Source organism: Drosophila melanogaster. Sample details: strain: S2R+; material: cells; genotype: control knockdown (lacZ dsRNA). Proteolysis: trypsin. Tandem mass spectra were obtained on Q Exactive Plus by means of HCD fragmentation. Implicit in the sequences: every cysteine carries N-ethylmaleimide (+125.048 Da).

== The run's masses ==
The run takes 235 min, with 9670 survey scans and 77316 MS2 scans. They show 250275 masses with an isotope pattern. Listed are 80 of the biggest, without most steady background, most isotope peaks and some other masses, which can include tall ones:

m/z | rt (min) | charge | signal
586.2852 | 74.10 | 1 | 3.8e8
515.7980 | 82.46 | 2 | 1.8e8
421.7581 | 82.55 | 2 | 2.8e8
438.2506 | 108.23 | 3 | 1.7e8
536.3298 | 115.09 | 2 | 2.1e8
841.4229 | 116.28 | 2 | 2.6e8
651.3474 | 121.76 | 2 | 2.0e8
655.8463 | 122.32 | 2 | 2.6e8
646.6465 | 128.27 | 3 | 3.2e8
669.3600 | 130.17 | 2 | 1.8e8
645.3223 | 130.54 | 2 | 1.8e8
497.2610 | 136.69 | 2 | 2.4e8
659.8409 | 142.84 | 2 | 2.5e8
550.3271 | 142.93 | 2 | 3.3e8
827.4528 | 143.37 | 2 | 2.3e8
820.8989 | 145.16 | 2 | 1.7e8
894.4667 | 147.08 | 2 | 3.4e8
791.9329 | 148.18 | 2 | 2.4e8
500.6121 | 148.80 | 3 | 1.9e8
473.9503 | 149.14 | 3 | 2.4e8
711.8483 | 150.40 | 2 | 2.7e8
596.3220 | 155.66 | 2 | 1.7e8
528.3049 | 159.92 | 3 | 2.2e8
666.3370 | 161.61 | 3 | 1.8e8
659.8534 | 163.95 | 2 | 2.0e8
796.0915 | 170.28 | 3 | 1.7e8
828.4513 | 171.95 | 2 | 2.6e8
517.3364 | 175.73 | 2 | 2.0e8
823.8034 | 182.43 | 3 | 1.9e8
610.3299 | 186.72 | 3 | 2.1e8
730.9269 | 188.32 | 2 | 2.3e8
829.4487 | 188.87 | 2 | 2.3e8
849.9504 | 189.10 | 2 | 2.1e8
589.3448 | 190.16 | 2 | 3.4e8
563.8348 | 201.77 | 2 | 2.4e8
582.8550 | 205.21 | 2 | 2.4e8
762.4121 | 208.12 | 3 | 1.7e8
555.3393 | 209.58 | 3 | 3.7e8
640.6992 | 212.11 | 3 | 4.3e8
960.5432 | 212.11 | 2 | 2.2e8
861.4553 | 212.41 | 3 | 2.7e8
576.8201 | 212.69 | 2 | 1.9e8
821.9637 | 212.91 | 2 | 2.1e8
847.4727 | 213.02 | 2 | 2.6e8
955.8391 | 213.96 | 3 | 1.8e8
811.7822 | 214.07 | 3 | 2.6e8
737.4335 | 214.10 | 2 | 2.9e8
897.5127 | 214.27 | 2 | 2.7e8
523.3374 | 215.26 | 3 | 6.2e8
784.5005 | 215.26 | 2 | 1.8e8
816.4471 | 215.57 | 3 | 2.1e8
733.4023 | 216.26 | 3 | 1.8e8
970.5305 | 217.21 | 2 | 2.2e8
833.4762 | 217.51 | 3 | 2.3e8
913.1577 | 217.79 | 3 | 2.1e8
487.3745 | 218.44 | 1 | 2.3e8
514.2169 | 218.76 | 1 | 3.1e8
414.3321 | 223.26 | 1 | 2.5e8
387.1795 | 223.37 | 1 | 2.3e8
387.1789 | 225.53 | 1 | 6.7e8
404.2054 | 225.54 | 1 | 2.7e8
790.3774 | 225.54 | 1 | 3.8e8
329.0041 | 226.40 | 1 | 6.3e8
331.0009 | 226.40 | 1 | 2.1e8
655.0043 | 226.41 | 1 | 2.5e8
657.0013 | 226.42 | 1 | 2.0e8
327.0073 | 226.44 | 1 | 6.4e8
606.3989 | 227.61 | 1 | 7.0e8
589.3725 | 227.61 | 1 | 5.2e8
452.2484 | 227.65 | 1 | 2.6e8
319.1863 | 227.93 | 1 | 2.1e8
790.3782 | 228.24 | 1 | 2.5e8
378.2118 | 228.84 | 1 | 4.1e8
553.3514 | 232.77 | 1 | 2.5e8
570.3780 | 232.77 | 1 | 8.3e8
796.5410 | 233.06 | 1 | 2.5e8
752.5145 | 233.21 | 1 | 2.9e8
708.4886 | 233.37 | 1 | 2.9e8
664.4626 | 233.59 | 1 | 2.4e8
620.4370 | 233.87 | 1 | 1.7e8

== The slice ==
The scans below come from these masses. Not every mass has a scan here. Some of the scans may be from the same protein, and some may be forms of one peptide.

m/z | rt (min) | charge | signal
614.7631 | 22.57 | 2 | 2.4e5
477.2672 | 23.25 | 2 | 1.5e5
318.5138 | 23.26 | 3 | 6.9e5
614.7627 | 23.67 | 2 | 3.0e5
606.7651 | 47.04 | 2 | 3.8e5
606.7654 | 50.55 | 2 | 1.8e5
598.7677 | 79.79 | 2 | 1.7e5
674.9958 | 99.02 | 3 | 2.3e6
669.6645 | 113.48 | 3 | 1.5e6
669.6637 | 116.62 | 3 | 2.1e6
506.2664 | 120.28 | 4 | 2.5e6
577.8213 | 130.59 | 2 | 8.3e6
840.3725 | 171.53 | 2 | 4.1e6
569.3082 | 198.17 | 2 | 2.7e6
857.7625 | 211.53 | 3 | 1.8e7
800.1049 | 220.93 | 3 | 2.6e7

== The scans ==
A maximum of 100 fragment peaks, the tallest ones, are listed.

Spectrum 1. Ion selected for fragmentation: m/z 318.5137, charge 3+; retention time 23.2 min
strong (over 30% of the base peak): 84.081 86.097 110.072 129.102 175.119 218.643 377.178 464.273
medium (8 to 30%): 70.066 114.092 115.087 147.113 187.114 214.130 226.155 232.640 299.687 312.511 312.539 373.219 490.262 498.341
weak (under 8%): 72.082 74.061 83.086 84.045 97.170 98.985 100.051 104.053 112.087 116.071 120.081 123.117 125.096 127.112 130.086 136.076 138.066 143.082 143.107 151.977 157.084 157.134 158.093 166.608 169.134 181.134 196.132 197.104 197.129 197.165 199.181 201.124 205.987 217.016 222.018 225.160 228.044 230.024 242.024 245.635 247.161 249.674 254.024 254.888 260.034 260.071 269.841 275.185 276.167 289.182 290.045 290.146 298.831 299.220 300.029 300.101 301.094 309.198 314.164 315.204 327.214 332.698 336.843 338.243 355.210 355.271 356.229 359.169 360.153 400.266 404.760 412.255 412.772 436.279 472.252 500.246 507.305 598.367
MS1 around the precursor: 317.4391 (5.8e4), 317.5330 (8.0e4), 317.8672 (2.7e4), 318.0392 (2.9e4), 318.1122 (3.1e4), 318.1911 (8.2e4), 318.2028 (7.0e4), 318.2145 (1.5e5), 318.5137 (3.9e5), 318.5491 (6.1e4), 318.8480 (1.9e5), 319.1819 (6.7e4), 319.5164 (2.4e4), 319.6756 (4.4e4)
Shortlist: {"GRIHLSDR": "near certain, 99%"}
Fragment assignments: 175.119: y1 | 290.146: y2 | 377.178: y3 | 490.262: y4 | 245.635: y4++ | 314.164: y5++ | 214.130: b2 | 327.214: b3 | 464.273: b4 | 232.640: b4++ | 289.182: b5++ | 332.698: b6++ | 158.093: y1-NH3 | 359.169: y3-H2O | 360.153: y3-NH3 | 472.252: y4-H2O | 197.104: b2-NH3 | 299.220: a3 | 436.279: a4 | 312.511: p-H2O+++ | 201.124: int(LS) | 86.097: imm. L/I | 110.072: imm. H | 112.087: imm. R-NH3

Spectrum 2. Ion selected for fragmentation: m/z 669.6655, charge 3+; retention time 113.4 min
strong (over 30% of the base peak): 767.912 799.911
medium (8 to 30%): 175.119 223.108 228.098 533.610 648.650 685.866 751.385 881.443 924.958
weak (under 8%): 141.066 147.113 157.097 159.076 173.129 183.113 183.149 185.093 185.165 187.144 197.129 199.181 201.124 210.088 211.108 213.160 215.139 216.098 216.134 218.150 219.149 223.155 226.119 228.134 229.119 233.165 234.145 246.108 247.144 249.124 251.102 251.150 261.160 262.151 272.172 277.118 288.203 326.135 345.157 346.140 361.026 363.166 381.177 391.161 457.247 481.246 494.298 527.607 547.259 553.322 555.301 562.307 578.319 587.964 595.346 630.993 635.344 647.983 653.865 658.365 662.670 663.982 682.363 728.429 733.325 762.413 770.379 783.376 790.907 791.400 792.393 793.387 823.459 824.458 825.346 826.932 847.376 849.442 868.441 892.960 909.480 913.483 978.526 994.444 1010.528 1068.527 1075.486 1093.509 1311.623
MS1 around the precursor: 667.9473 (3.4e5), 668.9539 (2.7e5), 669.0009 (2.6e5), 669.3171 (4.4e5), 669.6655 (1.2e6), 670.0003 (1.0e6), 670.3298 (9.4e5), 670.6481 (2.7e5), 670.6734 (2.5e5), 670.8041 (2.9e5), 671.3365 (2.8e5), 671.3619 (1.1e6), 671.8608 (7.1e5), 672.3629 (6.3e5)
Shortlist: {"GTSYPMTNPRPM(ox)LQELR": "near certain, 99%"}
Fragment assignments: 175.119: y1 | 288.203: y2 | 578.319: y9++ | 635.344: y10++ | 685.866: y11++ | 751.385: y12++ | 799.911: y13++ | 881.443: y14++ | 587.964: y14+++ | 924.958: y15++ | 159.076: b2 | 246.108: b3 | 653.865: y11-CH4SO++ | 767.912: y13-CH4SO++ | 790.907: y13-H2O++ | 791.400: y13-NH3++ | 849.442: y14-CH4SO++ | 892.960: y15-CH4SO++ | 141.066: b2-H2O | 228.098: b3-H2O | 391.161: b4-H2O

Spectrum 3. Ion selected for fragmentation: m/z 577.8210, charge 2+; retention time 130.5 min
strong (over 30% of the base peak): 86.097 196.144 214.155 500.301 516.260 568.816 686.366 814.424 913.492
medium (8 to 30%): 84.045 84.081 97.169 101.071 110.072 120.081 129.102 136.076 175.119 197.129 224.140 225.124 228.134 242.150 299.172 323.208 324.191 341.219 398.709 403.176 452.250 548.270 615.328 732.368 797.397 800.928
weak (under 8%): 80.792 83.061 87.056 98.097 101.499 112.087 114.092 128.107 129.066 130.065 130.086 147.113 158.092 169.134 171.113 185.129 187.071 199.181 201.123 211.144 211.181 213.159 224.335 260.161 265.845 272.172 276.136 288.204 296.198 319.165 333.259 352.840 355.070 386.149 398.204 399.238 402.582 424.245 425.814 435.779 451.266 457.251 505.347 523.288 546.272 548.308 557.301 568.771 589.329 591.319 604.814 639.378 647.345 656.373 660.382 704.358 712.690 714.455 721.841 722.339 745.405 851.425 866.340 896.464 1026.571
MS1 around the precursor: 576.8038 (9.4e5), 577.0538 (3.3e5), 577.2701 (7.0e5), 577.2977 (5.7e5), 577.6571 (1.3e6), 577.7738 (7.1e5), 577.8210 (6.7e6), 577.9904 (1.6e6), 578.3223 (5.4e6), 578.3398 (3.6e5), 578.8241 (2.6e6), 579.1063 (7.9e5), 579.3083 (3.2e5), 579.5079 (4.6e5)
Shortlist: {"QIVQAVLCR": "near certain, 99%"}
Fragment assignments: 175.119: y1 | 403.176: y2 | 516.260: y3 | 615.328: y4 | 686.366: y5 | 814.424: y6 | 913.492: y7 | 457.251: y7++ | 1026.571: y8 | 242.150: b2 | 341.219: b3 | 639.378: b6 | 158.092: y1-NH3 | 386.149: y2-NH3 | 797.397: y6-NH3 | 896.464: y7-NH3 | 224.140: b2-H2O | 225.124: b2-NH3 | 323.208: b3-H2O | 324.191: b3-NH3 | 451.266: b4-H2O | 452.250: b4-NH3 | 523.288: b5-NH3 | 101.071: a1 | 214.155: a2 | 568.816: p-H2O++ | 171.113: int(AV) | 213.159: int(IV) | 228.134: int(VQ) | 299.172: int(VQA) | 84.045: imm. Q-NH3 | 86.097: imm. L/I | 112.087: imm. R-NH3

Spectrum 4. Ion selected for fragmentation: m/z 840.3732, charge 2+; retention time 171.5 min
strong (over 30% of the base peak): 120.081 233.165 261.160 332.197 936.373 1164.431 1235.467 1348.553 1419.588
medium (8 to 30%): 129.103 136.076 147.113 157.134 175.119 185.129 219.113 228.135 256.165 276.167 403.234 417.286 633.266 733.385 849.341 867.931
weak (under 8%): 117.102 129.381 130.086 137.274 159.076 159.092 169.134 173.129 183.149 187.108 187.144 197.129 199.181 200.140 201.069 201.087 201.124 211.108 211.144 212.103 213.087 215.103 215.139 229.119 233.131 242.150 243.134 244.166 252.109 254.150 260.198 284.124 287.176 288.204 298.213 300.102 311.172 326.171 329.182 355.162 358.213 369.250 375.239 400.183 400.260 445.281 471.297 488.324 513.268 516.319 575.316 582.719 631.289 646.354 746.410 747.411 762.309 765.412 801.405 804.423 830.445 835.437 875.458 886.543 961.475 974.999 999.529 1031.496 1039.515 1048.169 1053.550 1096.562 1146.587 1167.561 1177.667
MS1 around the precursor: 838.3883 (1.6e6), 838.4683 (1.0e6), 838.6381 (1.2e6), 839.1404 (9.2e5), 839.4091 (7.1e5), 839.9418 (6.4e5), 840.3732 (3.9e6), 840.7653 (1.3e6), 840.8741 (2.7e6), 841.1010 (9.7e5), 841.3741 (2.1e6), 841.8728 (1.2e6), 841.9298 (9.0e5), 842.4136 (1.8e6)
Shortlist: {"LFALACSSECETR": "near certain, 99%"}
Fragment assignments: 175.119: y1 | 276.167: y2 | 633.266: y4 | 762.309: y5 | 849.341: y6 | 936.373: y7 | 1164.431: y8 | 582.719: y8++ | 1235.467: y9 | 1348.553: y10 | 1419.588: y11 | 261.160: b2 | 332.197: b3 | 445.281: b4 | 516.319: b5 | 233.165: a2 | 417.286: a4 | 488.324: a5 | 157.134: int(AL-CO) | 185.129: int(AL) | 219.113: int(FA) | 256.165: int(ALA) | 300.102: int(AC) | 403.234: int(FALA) | 120.081: imm. F

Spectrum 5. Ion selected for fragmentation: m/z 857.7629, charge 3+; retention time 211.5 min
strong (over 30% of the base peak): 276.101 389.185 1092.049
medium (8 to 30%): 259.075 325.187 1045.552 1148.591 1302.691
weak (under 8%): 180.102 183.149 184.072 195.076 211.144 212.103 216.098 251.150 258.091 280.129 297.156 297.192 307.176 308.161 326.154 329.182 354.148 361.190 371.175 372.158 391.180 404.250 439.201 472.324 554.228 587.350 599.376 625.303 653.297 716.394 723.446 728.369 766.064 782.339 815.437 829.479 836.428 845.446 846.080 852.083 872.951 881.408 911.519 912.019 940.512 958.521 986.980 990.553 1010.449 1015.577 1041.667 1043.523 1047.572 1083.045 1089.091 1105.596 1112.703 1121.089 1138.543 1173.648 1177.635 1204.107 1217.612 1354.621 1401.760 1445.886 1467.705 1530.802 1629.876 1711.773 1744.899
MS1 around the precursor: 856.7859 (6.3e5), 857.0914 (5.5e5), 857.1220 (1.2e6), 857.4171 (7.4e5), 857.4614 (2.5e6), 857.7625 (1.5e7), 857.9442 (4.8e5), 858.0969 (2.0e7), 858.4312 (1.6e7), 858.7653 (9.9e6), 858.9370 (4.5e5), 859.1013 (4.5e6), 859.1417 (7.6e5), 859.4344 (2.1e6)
Shortlist: {"M(ox)QIPLCDVEVEKSELEDALLR": "near certain, 99%"}
Fragment assignments: 472.324: y4 | 587.350: y5 | 716.394: y6 | 829.479: y7 | 958.521: y8 | 1045.552: y9 | 1173.648: y10 | 1302.691: y11 | 1401.760: y12 | 1530.802: y13 | 1629.876: y14 | 815.437: y14++ | 1744.899: y15 | 872.951: y15++ | 986.980: y16++ | 1043.523: y17++ | 1092.049: y18++ | 728.369: y18+++ | 1148.591: y19++ | 766.064: y19+++ | 276.101: b2 | 389.185: b3 | 940.512: y8-H2O | 1083.045: y18-H2O++ | 1204.107: y20-NH3++ | 212.103: b2-CH4SO | 258.091: b2-H2O | 259.075: b2-NH3 | 325.187: b3-CH4SO | 371.175: b3-H2O | 372.158: b3-NH3 | 361.190: a3 | 836.428: p-CH4SO+++ | 852.083: p-NH3+++ | 183.149: int(IP-CO) | 211.144: int(IP) | 439.201: int(PLC) | 554.228: int(PLCD) | 653.297: int(PLCDV) | 782.339: int(PLCDVE)

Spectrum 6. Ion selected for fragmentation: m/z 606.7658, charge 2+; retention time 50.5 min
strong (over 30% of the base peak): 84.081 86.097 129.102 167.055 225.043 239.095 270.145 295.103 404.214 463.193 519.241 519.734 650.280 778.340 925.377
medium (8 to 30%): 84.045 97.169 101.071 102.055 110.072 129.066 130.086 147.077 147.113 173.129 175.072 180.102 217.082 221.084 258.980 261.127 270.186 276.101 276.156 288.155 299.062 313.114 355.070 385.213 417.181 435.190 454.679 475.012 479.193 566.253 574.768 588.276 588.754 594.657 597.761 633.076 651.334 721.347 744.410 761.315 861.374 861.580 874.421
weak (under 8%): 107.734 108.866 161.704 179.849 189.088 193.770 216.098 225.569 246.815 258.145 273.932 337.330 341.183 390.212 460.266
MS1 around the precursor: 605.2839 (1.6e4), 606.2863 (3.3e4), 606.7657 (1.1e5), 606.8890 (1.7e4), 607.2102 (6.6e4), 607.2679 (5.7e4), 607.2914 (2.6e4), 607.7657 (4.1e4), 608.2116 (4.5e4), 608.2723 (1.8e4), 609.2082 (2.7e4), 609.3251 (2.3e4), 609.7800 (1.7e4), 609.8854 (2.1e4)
Shortlist: {"SSLM(ox)QMDGAEK": "near certain, 99%"}
Fragment assignments: 147.113: y1 | 276.156: y2 | 404.214: y4 | 519.241: y5 | 650.280: y6 | 778.340: y7 | 925.377: y8 | 463.193: y8++ | 519.734: y9++ | 175.072: b2 | 288.155: b3 | 435.190: b4 | 129.102: y1-H2O | 130.086: y1-NH3 | 258.145: y2-H2O | 761.315: y7-NH3 | 861.374: y8-CH4SO | 454.679: y8-NH3++ | 270.145: b3-H2O | 417.181: b4-H2O | 147.077: a2 | 574.768: p-CH4SO++ | 597.761: p-H2O++ | 129.066: int(GA) | 261.127: int(LM(ox)) | 276.101: int(M(ox)Q) | 84.045: imm. E-H2O | 84.081: imm. K-NH3 | 86.097: imm. L/I | 101.071: imm. Q | 102.055: imm. E

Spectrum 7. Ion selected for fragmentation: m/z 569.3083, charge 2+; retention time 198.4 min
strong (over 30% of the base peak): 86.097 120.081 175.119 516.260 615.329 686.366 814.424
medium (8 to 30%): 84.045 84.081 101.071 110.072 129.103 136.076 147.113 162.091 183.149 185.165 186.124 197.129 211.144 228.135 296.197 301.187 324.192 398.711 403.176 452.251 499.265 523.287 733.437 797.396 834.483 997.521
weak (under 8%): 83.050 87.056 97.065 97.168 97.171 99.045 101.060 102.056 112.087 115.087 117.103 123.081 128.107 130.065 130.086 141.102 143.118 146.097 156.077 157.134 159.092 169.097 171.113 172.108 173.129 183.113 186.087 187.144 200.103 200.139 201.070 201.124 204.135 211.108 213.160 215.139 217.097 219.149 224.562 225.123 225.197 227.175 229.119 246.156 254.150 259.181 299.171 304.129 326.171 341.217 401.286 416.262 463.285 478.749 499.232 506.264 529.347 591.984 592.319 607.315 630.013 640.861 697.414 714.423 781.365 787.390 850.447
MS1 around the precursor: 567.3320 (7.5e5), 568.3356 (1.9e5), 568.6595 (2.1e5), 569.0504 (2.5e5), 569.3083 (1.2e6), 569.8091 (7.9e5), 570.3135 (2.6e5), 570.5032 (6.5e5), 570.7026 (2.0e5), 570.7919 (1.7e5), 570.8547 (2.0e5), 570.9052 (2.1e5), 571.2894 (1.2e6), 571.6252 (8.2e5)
Against scan 3, the neutral mass is about 17.03 Da lighter. Recurring here: scan 3's y1, y2, y3, y4, y5 and y6. Moved by the same mass: that scan's b2 to 225.123, b3 to 324.192.
Shortlist: {"(pyro)-QIVQAVLCR": "near certain, 99%"}
Fragment assignments: 175.119: y1 | 403.176: y2 | 516.260: y3 | 615.329: y4 | 686.366: y5 | 814.424: y6 | 225.123: b2 | 324.192: b3 | 452.251: b4 | 523.287: b5 | 499.232: y3-NH3 | 797.396: y6-NH3 | 506.264: b5-NH3 | 84.045: a1 | 197.129: a2 | 296.197: a3 | 143.118: int(AV-CO) | 171.113: int(AV) | 172.108: int(QA-CO) | 185.165: int(IV-CO) | 200.103: int(QA) | 200.139: int(VQ-CO) | 213.160: int(IV) | 228.135: int(VQ) | 299.171: int(VQA) | 341.217: int(IVQ) | 86.097: imm. L/I | 101.071: imm. Q | 112.087: imm. R-NH3

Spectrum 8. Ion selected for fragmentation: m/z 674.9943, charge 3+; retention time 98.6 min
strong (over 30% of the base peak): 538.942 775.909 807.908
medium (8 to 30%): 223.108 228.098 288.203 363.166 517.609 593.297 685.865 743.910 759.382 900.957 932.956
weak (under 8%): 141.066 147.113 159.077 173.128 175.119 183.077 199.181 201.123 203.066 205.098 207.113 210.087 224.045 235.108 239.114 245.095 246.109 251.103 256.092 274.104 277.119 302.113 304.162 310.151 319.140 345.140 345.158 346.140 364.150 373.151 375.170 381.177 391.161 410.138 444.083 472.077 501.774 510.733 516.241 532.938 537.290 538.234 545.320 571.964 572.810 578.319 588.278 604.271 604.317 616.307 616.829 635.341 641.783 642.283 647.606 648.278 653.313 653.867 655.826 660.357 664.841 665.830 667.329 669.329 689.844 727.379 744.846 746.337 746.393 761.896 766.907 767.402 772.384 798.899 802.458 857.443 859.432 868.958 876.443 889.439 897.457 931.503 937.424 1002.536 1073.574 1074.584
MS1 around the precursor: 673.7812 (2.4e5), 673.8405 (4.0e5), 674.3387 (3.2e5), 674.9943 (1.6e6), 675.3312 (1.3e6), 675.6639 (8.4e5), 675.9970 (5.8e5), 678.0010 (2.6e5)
Against scan 2, this peptide measures about 15.99 Da heavier. Recurring here: scan 2's b2, b3, y1, y2, y9++, y10++ and y11++. Moved by the same mass, divided by the ion's charge: scan 2's y12++ to 759.382, y13++ to 807.908, y14++ to 889.439, y14+++ to 593.297, y15++ to 932.956.
Shortlist: {"GTSYPM(ox)TNPRPM(ox)LQELR": "near certain, 99%"}
Fragment assignments: 175.119: y1 | 288.203: y2 | 578.319: y9++ | 635.341: y10++ | 685.865: y11++ | 759.382: y12++ | 807.908: y13++ | 889.439: y14++ | 593.297: y14+++ | 932.956: y15++ | 159.077: b2 | 246.109: b3 | 653.867: y11-CH4SO++ | 727.379: y12-CH4SO++ | 775.909: y13-CH4SO++ | 798.899: y13-H2O++ | 857.443: y14-CH4SO++ | 900.957: y15-CH4SO++ | 141.066: b2-H2O | 228.098: b3-H2O | 391.161: b4-H2O
Apparently also in the isolation window: DSAAAEEKAWLR (2+, m/z 673.84): 203.066: b2 | 274.104: b3 | 345.140: b4 | 545.320: y4 | 802.458: y6 | 931.503: y7 | 1002.536: y8 | 1073.574: y9

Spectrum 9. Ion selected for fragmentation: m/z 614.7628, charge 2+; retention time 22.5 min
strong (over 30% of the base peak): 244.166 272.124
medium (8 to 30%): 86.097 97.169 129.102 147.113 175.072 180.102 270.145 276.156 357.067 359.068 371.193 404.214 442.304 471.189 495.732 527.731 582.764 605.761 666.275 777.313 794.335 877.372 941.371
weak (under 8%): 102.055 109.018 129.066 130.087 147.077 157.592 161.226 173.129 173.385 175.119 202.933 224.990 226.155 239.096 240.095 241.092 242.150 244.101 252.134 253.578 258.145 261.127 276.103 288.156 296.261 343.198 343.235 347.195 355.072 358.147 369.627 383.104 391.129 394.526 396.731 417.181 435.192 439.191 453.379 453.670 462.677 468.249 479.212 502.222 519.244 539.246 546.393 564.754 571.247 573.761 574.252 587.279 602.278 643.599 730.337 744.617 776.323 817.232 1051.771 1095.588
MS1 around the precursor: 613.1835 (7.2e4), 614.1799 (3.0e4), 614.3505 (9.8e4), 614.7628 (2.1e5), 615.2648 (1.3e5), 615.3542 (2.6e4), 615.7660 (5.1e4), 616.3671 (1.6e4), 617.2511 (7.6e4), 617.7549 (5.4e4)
Compared with scan 6, the neutral mass is about 15.99 Da heavier. The peaks in common include that scan's b2, b3, b4, y1, y2, y4 and y5. Moved by the same mass, divided by the ion's charge: scan 6's y6 to 666.275, y7 to 794.335, y8 to 941.371, y8++ to 471.189, y9++ to 527.731.
Shortlist: {"SSLM(ox)QM(ox)DGAEK": "near certain, 99%"}
Fragment assignments: 147.113: y1 | 276.156: y2 | 347.195: y3 | 404.214: y4 | 519.244: y5 | 666.275: y6 | 794.335: y7 | 941.371: y8 | 471.189: y8++ | 527.731: y9++ | 571.247: y10++ | 175.072: b2 | 288.156: b3 | 435.192: b4 | 129.102: y1-H2O | 130.087: y1-NH3 | 258.145: y2-H2O | 602.278: y6-CH4SO | 730.337: y7-CH4SO | 776.323: y7-H2O | 777.313: y7-NH3 | 877.372: y8-CH4SO | 439.191: y8-CH4SO++ | 462.677: y8-NH3++ | 495.732: y9-CH4SO++ | 539.246: y10-CH4SO++ | 270.145: b3-H2O | 371.193: b4-CH4SO | 417.181: b4-H2O | 147.077: a2 | 582.764: p-CH4SO++ | 605.761: p-H2O++ | 129.066: int(GA) | 261.127: int(LM(ox)) | 276.103: int(M(ox)Q) | 391.129: int(QM(ox)D) | 86.097: imm. L/I | 102.055: imm. E

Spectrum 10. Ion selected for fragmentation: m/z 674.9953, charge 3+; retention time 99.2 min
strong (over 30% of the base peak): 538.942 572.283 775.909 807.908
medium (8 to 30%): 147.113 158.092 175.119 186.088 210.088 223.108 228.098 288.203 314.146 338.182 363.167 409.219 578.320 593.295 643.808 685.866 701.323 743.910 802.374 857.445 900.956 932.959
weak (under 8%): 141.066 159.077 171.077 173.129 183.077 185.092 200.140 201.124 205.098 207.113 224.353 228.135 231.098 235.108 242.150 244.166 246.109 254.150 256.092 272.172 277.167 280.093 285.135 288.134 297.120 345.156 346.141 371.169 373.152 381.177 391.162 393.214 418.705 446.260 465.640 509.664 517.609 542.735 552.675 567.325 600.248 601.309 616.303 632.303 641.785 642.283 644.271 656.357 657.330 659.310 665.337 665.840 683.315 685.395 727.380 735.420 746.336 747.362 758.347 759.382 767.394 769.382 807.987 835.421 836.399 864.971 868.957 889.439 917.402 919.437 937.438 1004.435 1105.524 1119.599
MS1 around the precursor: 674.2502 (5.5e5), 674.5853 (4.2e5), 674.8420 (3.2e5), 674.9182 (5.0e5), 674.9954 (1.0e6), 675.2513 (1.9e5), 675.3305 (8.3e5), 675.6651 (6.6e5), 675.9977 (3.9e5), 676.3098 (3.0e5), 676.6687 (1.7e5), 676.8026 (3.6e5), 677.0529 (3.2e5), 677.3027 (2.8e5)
The same precursor as scan 8. Shared peaks include scan 8's y2, y9++, y11++, y12++, y13++, y14++, y14+++ and y15++.
Shortlist: {"GTSYPM(ox)TNPRPM(ox)LQELR": "near certain, 99%"}
Fragment assignments: 175.119: y1 | 288.203: y2 | 578.320: y9++ | 685.866: y11++ | 759.382: y12++ | 807.908: y13++ | 889.439: y14++ | 593.295: y14+++ | 932.959: y15++ | 159.077: b2 | 246.109: b3 | 158.092: y1-NH3 | 727.380: y12-CH4SO++ | 775.909: y13-CH4SO++ | 857.445: y14-CH4SO++ | 900.956: y15-CH4SO++ | 141.066: b2-H2O | 228.098: b3-H2O | 391.162: b4-H2O | 346.141: int(PM(ox)T)

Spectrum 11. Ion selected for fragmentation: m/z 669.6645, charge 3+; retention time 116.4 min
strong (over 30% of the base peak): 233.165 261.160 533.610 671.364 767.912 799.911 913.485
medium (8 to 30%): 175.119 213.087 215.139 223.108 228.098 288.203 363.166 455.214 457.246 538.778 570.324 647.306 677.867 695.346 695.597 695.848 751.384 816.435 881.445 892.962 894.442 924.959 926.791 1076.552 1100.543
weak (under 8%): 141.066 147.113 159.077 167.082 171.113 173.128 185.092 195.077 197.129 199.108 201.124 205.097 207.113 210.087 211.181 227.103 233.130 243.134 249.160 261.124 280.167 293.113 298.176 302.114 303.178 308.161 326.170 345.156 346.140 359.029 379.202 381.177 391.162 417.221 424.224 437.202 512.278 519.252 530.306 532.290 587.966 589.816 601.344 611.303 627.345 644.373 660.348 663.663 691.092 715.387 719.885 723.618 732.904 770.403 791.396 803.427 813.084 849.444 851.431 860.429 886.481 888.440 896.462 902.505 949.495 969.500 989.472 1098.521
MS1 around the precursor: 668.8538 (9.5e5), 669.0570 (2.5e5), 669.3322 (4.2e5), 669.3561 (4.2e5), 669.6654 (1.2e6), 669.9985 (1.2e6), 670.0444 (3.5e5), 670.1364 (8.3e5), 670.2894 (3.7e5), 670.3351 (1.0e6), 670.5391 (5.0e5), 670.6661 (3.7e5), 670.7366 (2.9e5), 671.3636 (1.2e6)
Same precursor as scan 2, but 3 min later. A modification may sit on another residue here, which would move the fragments between the two sites. Shared peaks include that scan's b2, y1, y2, y12++, y13++, y14++, y14+++ and y15++.
Shortlist: {"GTSYPM(ox)TNPRPMLQELR": "near certain, 99%"}
Fragment assignments: 175.119: y1 | 288.203: y2 | 886.481: y7 | 570.324: y9++ | 627.345: y10++ | 677.867: y11++ | 751.384: y12++ | 799.911: y13++ | 881.445: y14++ | 587.966: y14+++ | 924.959: y15++ | 159.077: b2 | 767.912: y13-CH4SO++ | 791.396: y13-NH3++ | 849.444: y14-CH4SO++ | 892.962: y15-CH4SO++ | 141.066: b2-H2O | 228.098: b3-H2O | 391.162: b4-H2O | 663.663: p-H2O+++

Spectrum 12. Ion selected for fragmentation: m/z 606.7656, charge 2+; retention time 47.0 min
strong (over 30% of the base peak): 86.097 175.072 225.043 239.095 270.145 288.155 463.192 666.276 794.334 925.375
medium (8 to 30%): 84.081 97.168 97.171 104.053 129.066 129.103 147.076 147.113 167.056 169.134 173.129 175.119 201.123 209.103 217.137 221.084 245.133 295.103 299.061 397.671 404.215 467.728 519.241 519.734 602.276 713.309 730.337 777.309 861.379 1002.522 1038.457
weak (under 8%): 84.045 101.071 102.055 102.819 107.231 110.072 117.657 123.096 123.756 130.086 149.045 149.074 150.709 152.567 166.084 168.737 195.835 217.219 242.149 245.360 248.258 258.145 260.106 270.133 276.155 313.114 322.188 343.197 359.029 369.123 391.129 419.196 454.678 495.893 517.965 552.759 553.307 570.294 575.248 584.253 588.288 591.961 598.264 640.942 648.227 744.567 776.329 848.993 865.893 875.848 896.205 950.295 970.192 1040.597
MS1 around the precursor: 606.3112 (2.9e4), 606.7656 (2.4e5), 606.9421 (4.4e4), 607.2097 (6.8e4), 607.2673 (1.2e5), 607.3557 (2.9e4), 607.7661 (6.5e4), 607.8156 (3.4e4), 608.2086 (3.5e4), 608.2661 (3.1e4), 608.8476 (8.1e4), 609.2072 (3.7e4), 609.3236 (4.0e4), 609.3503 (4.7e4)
Same precursor as scan 6, but 3 min earlier. A modification may sit on another residue here, which would move the fragments between the two sites. Shared peaks include scan 6's b3, y1, y2, y4, y5, y8, y8++ and y9++.
Shortlist: {"SSLMQM(ox)DGAEK": "near certain, 99%"}
Fragment assignments: 147.113: y1 | 276.155: y2 | 404.215: y4 | 519.241: y5 | 666.276: y6 | 794.334: y7 | 397.671: y7++ | 925.375: y8 | 463.192: y8++ | 1038.457: y9 | 519.734: y9++ | 175.072: b2 | 288.155: b3 | 419.196: b4 | 129.103: y1-H2O | 130.086: y1-NH3 | 258.145: y2-H2O | 602.276: y6-CH4SO | 730.337: y7-CH4SO | 776.329: y7-H2O | 777.309: y7-NH3 | 861.379: y8-CH4SO | 454.678: y8-NH3++ | 270.145: b3-H2O | 147.076: a2 | 129.066: int(GA) | 173.129: int(SL-CO) | 201.123: int(SL) | 217.137: int(LM-CO) | 245.133: int(LM) | 260.106: int(MQ) | 391.129: int(QM(ox)D) | 84.045: imm. E-H2O | 84.081: imm. K-NH3 | 86.097: imm. L/I | 101.071: imm. Q | 102.055: imm. E | 104.053: imm. M

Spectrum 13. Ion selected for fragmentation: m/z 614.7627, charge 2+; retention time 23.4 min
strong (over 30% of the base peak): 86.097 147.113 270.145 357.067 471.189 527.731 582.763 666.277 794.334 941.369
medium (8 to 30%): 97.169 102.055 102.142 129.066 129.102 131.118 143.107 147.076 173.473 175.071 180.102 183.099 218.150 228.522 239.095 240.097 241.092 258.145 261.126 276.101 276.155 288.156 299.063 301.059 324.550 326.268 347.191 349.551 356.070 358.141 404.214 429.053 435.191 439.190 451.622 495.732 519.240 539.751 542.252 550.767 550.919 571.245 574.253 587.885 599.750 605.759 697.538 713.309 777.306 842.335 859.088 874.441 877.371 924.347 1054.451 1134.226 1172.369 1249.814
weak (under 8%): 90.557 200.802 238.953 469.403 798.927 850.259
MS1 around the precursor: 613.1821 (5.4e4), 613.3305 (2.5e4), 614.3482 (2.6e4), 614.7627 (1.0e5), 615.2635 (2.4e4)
Same precursor as scan 9. Recurring here: that scan's y4, y5, y6, y7, y8, y8++, y9++ and y10++.
Shortlist: {"SSLM(ox)QM(ox)DGAEK": "near certain, 99%"}
Fragment assignments: 147.113: y1 | 276.155: y2 | 347.191: y3 | 404.214: y4 | 519.240: y5 | 666.277: y6 | 794.334: y7 | 941.369: y8 | 471.189: y8++ | 1054.451: y9 | 527.731: y9++ | 571.245: y10++ | 175.071: b2 | 288.156: b3 | 435.191: b4 | 129.102: y1-H2O | 258.145: y2-H2O | 777.306: y7-NH3 | 877.371: y8-CH4SO | 924.347: y8-NH3 | 439.190: y8-CH4SO++ | 495.732: y9-CH4SO++ | 270.145: b3-H2O | 147.076: a2 | 582.763: p-CH4SO++ | 605.759: p-H2O++ | 129.066: int(GA) | 261.126: int(LM(ox)) | 276.101: int(M(ox)Q) | 86.097: imm. L/I | 102.055: imm. E

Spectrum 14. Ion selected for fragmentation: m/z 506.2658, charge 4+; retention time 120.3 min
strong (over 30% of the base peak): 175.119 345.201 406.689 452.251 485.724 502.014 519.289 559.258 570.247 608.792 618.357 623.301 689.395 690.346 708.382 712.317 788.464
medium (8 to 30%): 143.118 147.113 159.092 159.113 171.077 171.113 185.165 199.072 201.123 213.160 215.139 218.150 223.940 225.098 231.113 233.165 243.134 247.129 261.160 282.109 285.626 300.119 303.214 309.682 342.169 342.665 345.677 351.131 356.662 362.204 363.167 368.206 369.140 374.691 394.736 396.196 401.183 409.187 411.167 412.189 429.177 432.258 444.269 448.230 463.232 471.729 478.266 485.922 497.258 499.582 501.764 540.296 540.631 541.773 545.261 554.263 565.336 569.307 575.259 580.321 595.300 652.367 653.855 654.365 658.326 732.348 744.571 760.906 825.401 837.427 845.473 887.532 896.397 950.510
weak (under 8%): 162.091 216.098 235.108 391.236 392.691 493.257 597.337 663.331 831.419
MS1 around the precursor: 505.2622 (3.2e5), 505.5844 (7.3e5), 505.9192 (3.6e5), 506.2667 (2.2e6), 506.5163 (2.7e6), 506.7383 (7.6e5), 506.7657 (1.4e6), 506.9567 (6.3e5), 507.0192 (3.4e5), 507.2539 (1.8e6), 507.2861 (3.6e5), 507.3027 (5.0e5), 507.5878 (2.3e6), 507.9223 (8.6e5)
Shortlist: {"QSTSVSHNFFVVAVSEKR": "near certain, 99%"}
Fragment assignments: 175.119: y1 | 303.214: y2 | 432.258: y3 | 519.289: y4 | 618.357: y5 | 309.682: y5++ | 689.395: y6 | 345.201: y6++ | 788.464: y7 | 394.736: y7++ | 887.532: y8 | 444.269: y8++ | 478.266: y12+++ | 540.296: y14+++ | 569.307: y15+++ | 216.098: b2 | 708.382: y12-NH3++ | 199.072: b2-NH3 | 300.119: b3-NH3 | 412.189: b8-H2O++ | 485.724: b9-H2O++ | 559.258: b10-H2O++ | 608.792: b11-H2O++ | 658.326: b12-H2O++ | 501.764: p-H2O++++ | 502.014: p-NH3++++ | 143.118: int(VA-CO) | 171.113: int(VA) | 225.098: int(SH) | 409.187: int(NFF) | 540.631: y14+++ 13C
Apparently also in the isolation window: M(ox)REHLELFWSR (3+, m/z 507.25): 448.230: y3 | 570.247: b4 | 595.300: y4 | 837.427: y6 | 950.510: y7

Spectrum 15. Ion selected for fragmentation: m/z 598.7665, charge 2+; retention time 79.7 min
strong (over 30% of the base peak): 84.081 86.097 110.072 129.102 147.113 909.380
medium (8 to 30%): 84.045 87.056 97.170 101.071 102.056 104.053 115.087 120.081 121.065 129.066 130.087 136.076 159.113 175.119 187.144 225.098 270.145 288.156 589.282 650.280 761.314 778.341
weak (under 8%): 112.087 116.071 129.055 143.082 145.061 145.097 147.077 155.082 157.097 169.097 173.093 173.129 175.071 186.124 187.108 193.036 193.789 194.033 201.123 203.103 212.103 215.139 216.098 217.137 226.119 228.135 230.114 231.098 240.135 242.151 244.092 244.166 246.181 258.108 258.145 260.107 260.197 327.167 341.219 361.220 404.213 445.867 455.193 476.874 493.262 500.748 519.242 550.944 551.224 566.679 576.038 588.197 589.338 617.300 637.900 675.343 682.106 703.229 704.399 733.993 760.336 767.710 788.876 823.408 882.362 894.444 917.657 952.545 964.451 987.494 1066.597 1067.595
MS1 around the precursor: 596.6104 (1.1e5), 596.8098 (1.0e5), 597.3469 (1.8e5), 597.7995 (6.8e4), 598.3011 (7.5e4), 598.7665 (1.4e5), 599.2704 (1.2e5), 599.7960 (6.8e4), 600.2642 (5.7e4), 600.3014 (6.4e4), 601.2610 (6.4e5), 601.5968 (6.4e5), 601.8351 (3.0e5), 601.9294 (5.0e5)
Compared with scan 12, the neutral mass is about 16.00 Da lighter. Shared peaks include scan 12's b2, b3, y1, y4 and y5. Shifted by that mass, divided by the ion's charge: that scan's y6 to 650.280, y7 to 778.341, y8 to 909.380, y8++ to 455.193.
Shortlist: {"SSLMQMDGAEK": "near certain, 99%"}
Fragment assignments: 147.113: y1 | 404.213: y4 | 519.242: y5 | 650.280: y6 | 778.341: y7 | 909.380: y8 | 455.193: y8++ | 175.071: b2 | 288.156: b3 | 129.102: y1-H2O | 130.087: y1-NH3 | 258.145: y2-H2O | 760.336: y7-H2O | 761.314: y7-NH3 | 270.145: b3-H2O | 147.077: a2 | 244.092: int(DGA) | 258.108: int(GAE) | 84.045: imm. E-H2O | 84.081: imm. K-NH3 | 86.097: imm. L/I | 101.071: imm. Q | 102.056: imm. E | 104.053: imm. M

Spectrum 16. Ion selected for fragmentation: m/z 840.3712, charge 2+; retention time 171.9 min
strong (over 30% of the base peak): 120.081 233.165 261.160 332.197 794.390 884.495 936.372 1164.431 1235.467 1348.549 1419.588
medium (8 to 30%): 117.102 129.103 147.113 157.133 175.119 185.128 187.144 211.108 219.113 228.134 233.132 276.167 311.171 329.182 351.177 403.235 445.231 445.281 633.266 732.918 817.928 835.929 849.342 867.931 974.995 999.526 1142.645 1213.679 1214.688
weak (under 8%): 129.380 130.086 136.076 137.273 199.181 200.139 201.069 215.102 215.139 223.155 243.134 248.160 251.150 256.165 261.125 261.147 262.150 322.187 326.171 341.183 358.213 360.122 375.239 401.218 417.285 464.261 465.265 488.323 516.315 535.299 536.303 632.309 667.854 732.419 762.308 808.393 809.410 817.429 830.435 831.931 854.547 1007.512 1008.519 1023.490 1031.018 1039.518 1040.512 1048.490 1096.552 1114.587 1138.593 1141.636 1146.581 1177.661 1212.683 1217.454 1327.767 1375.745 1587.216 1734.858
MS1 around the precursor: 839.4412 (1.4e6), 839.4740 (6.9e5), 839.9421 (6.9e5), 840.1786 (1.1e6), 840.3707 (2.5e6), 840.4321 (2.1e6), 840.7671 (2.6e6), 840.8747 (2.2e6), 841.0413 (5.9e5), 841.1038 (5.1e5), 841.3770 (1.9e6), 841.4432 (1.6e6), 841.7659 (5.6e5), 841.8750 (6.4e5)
The same precursor as scan 4 and at about the same time. Recurring here: that scan's y4, y5, y6, y7, y8, y9, y10 and y11.
Shortlist: {"LFALACSSECETR": "near certain, 99%"}
Fragment assignments: 175.119: y1 | 276.167: y2 | 633.266: y4 | 762.308: y5 | 849.342: y6 | 936.372: y7 | 1164.431: y8 | 1235.467: y9 | 1348.549: y10 | 1419.588: y11 | 261.160: b2 | 332.197: b3 | 445.281: b4 | 516.315: b5 | 1217.454: y9-H2O | 233.165: a2 | 417.285: a4 | 488.323: a5 | 157.133: int(AL-CO) | 185.128: int(AL) | 219.113: int(FA) | 256.165: int(ALA) | 403.235: int(FALA) | 120.081: imm. F

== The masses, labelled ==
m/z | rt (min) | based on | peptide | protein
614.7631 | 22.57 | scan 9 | SSLM(ox)QM(ox)DGAEK | Ctf4
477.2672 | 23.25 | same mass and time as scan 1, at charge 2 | GRIHLSDR | Ctf4
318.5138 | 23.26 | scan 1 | GRIHLSDR | Ctf4
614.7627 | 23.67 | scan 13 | SSLM(ox)QM(ox)DGAEK | Ctf4
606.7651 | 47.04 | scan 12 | SSLMQM(ox)DGAEK | Ctf4
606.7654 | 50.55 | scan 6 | SSLM(ox)QMDGAEK | Ctf4
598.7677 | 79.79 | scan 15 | SSLMQMDGAEK | Ctf4
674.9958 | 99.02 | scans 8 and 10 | GTSYPM(ox)TNPRPM(ox)LQELR | Ctf4
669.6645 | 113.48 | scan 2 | GTSYPMTNPRPM(ox)LQELR | Ctf4
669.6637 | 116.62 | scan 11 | GTSYPM(ox)TNPRPMLQELR | Ctf4
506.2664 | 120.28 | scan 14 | QSTSVSHNFFVVAVSEKR | Ctf4
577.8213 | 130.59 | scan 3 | QIVQAVLCR | Ctf4
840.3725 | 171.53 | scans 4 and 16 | LFALACSSECETR | Ctf4
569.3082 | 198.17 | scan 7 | (pyro)-QIVQAVLCR | Ctf4
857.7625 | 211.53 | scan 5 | M(ox)QIPLCDVEVEKSELEDALLR | Ctf4
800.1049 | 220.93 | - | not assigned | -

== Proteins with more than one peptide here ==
- Scans 1, 2, 3, 4, 5, 6, 7, 8, 9, 10, 11, 12, 13, 14, 15 and 16: 7 peptides of Chromosome transmission fidelity 4 (Ctf4, Q494K2). These scans cover residues 622-697, 706-718 and 743-750 of its 895 residues.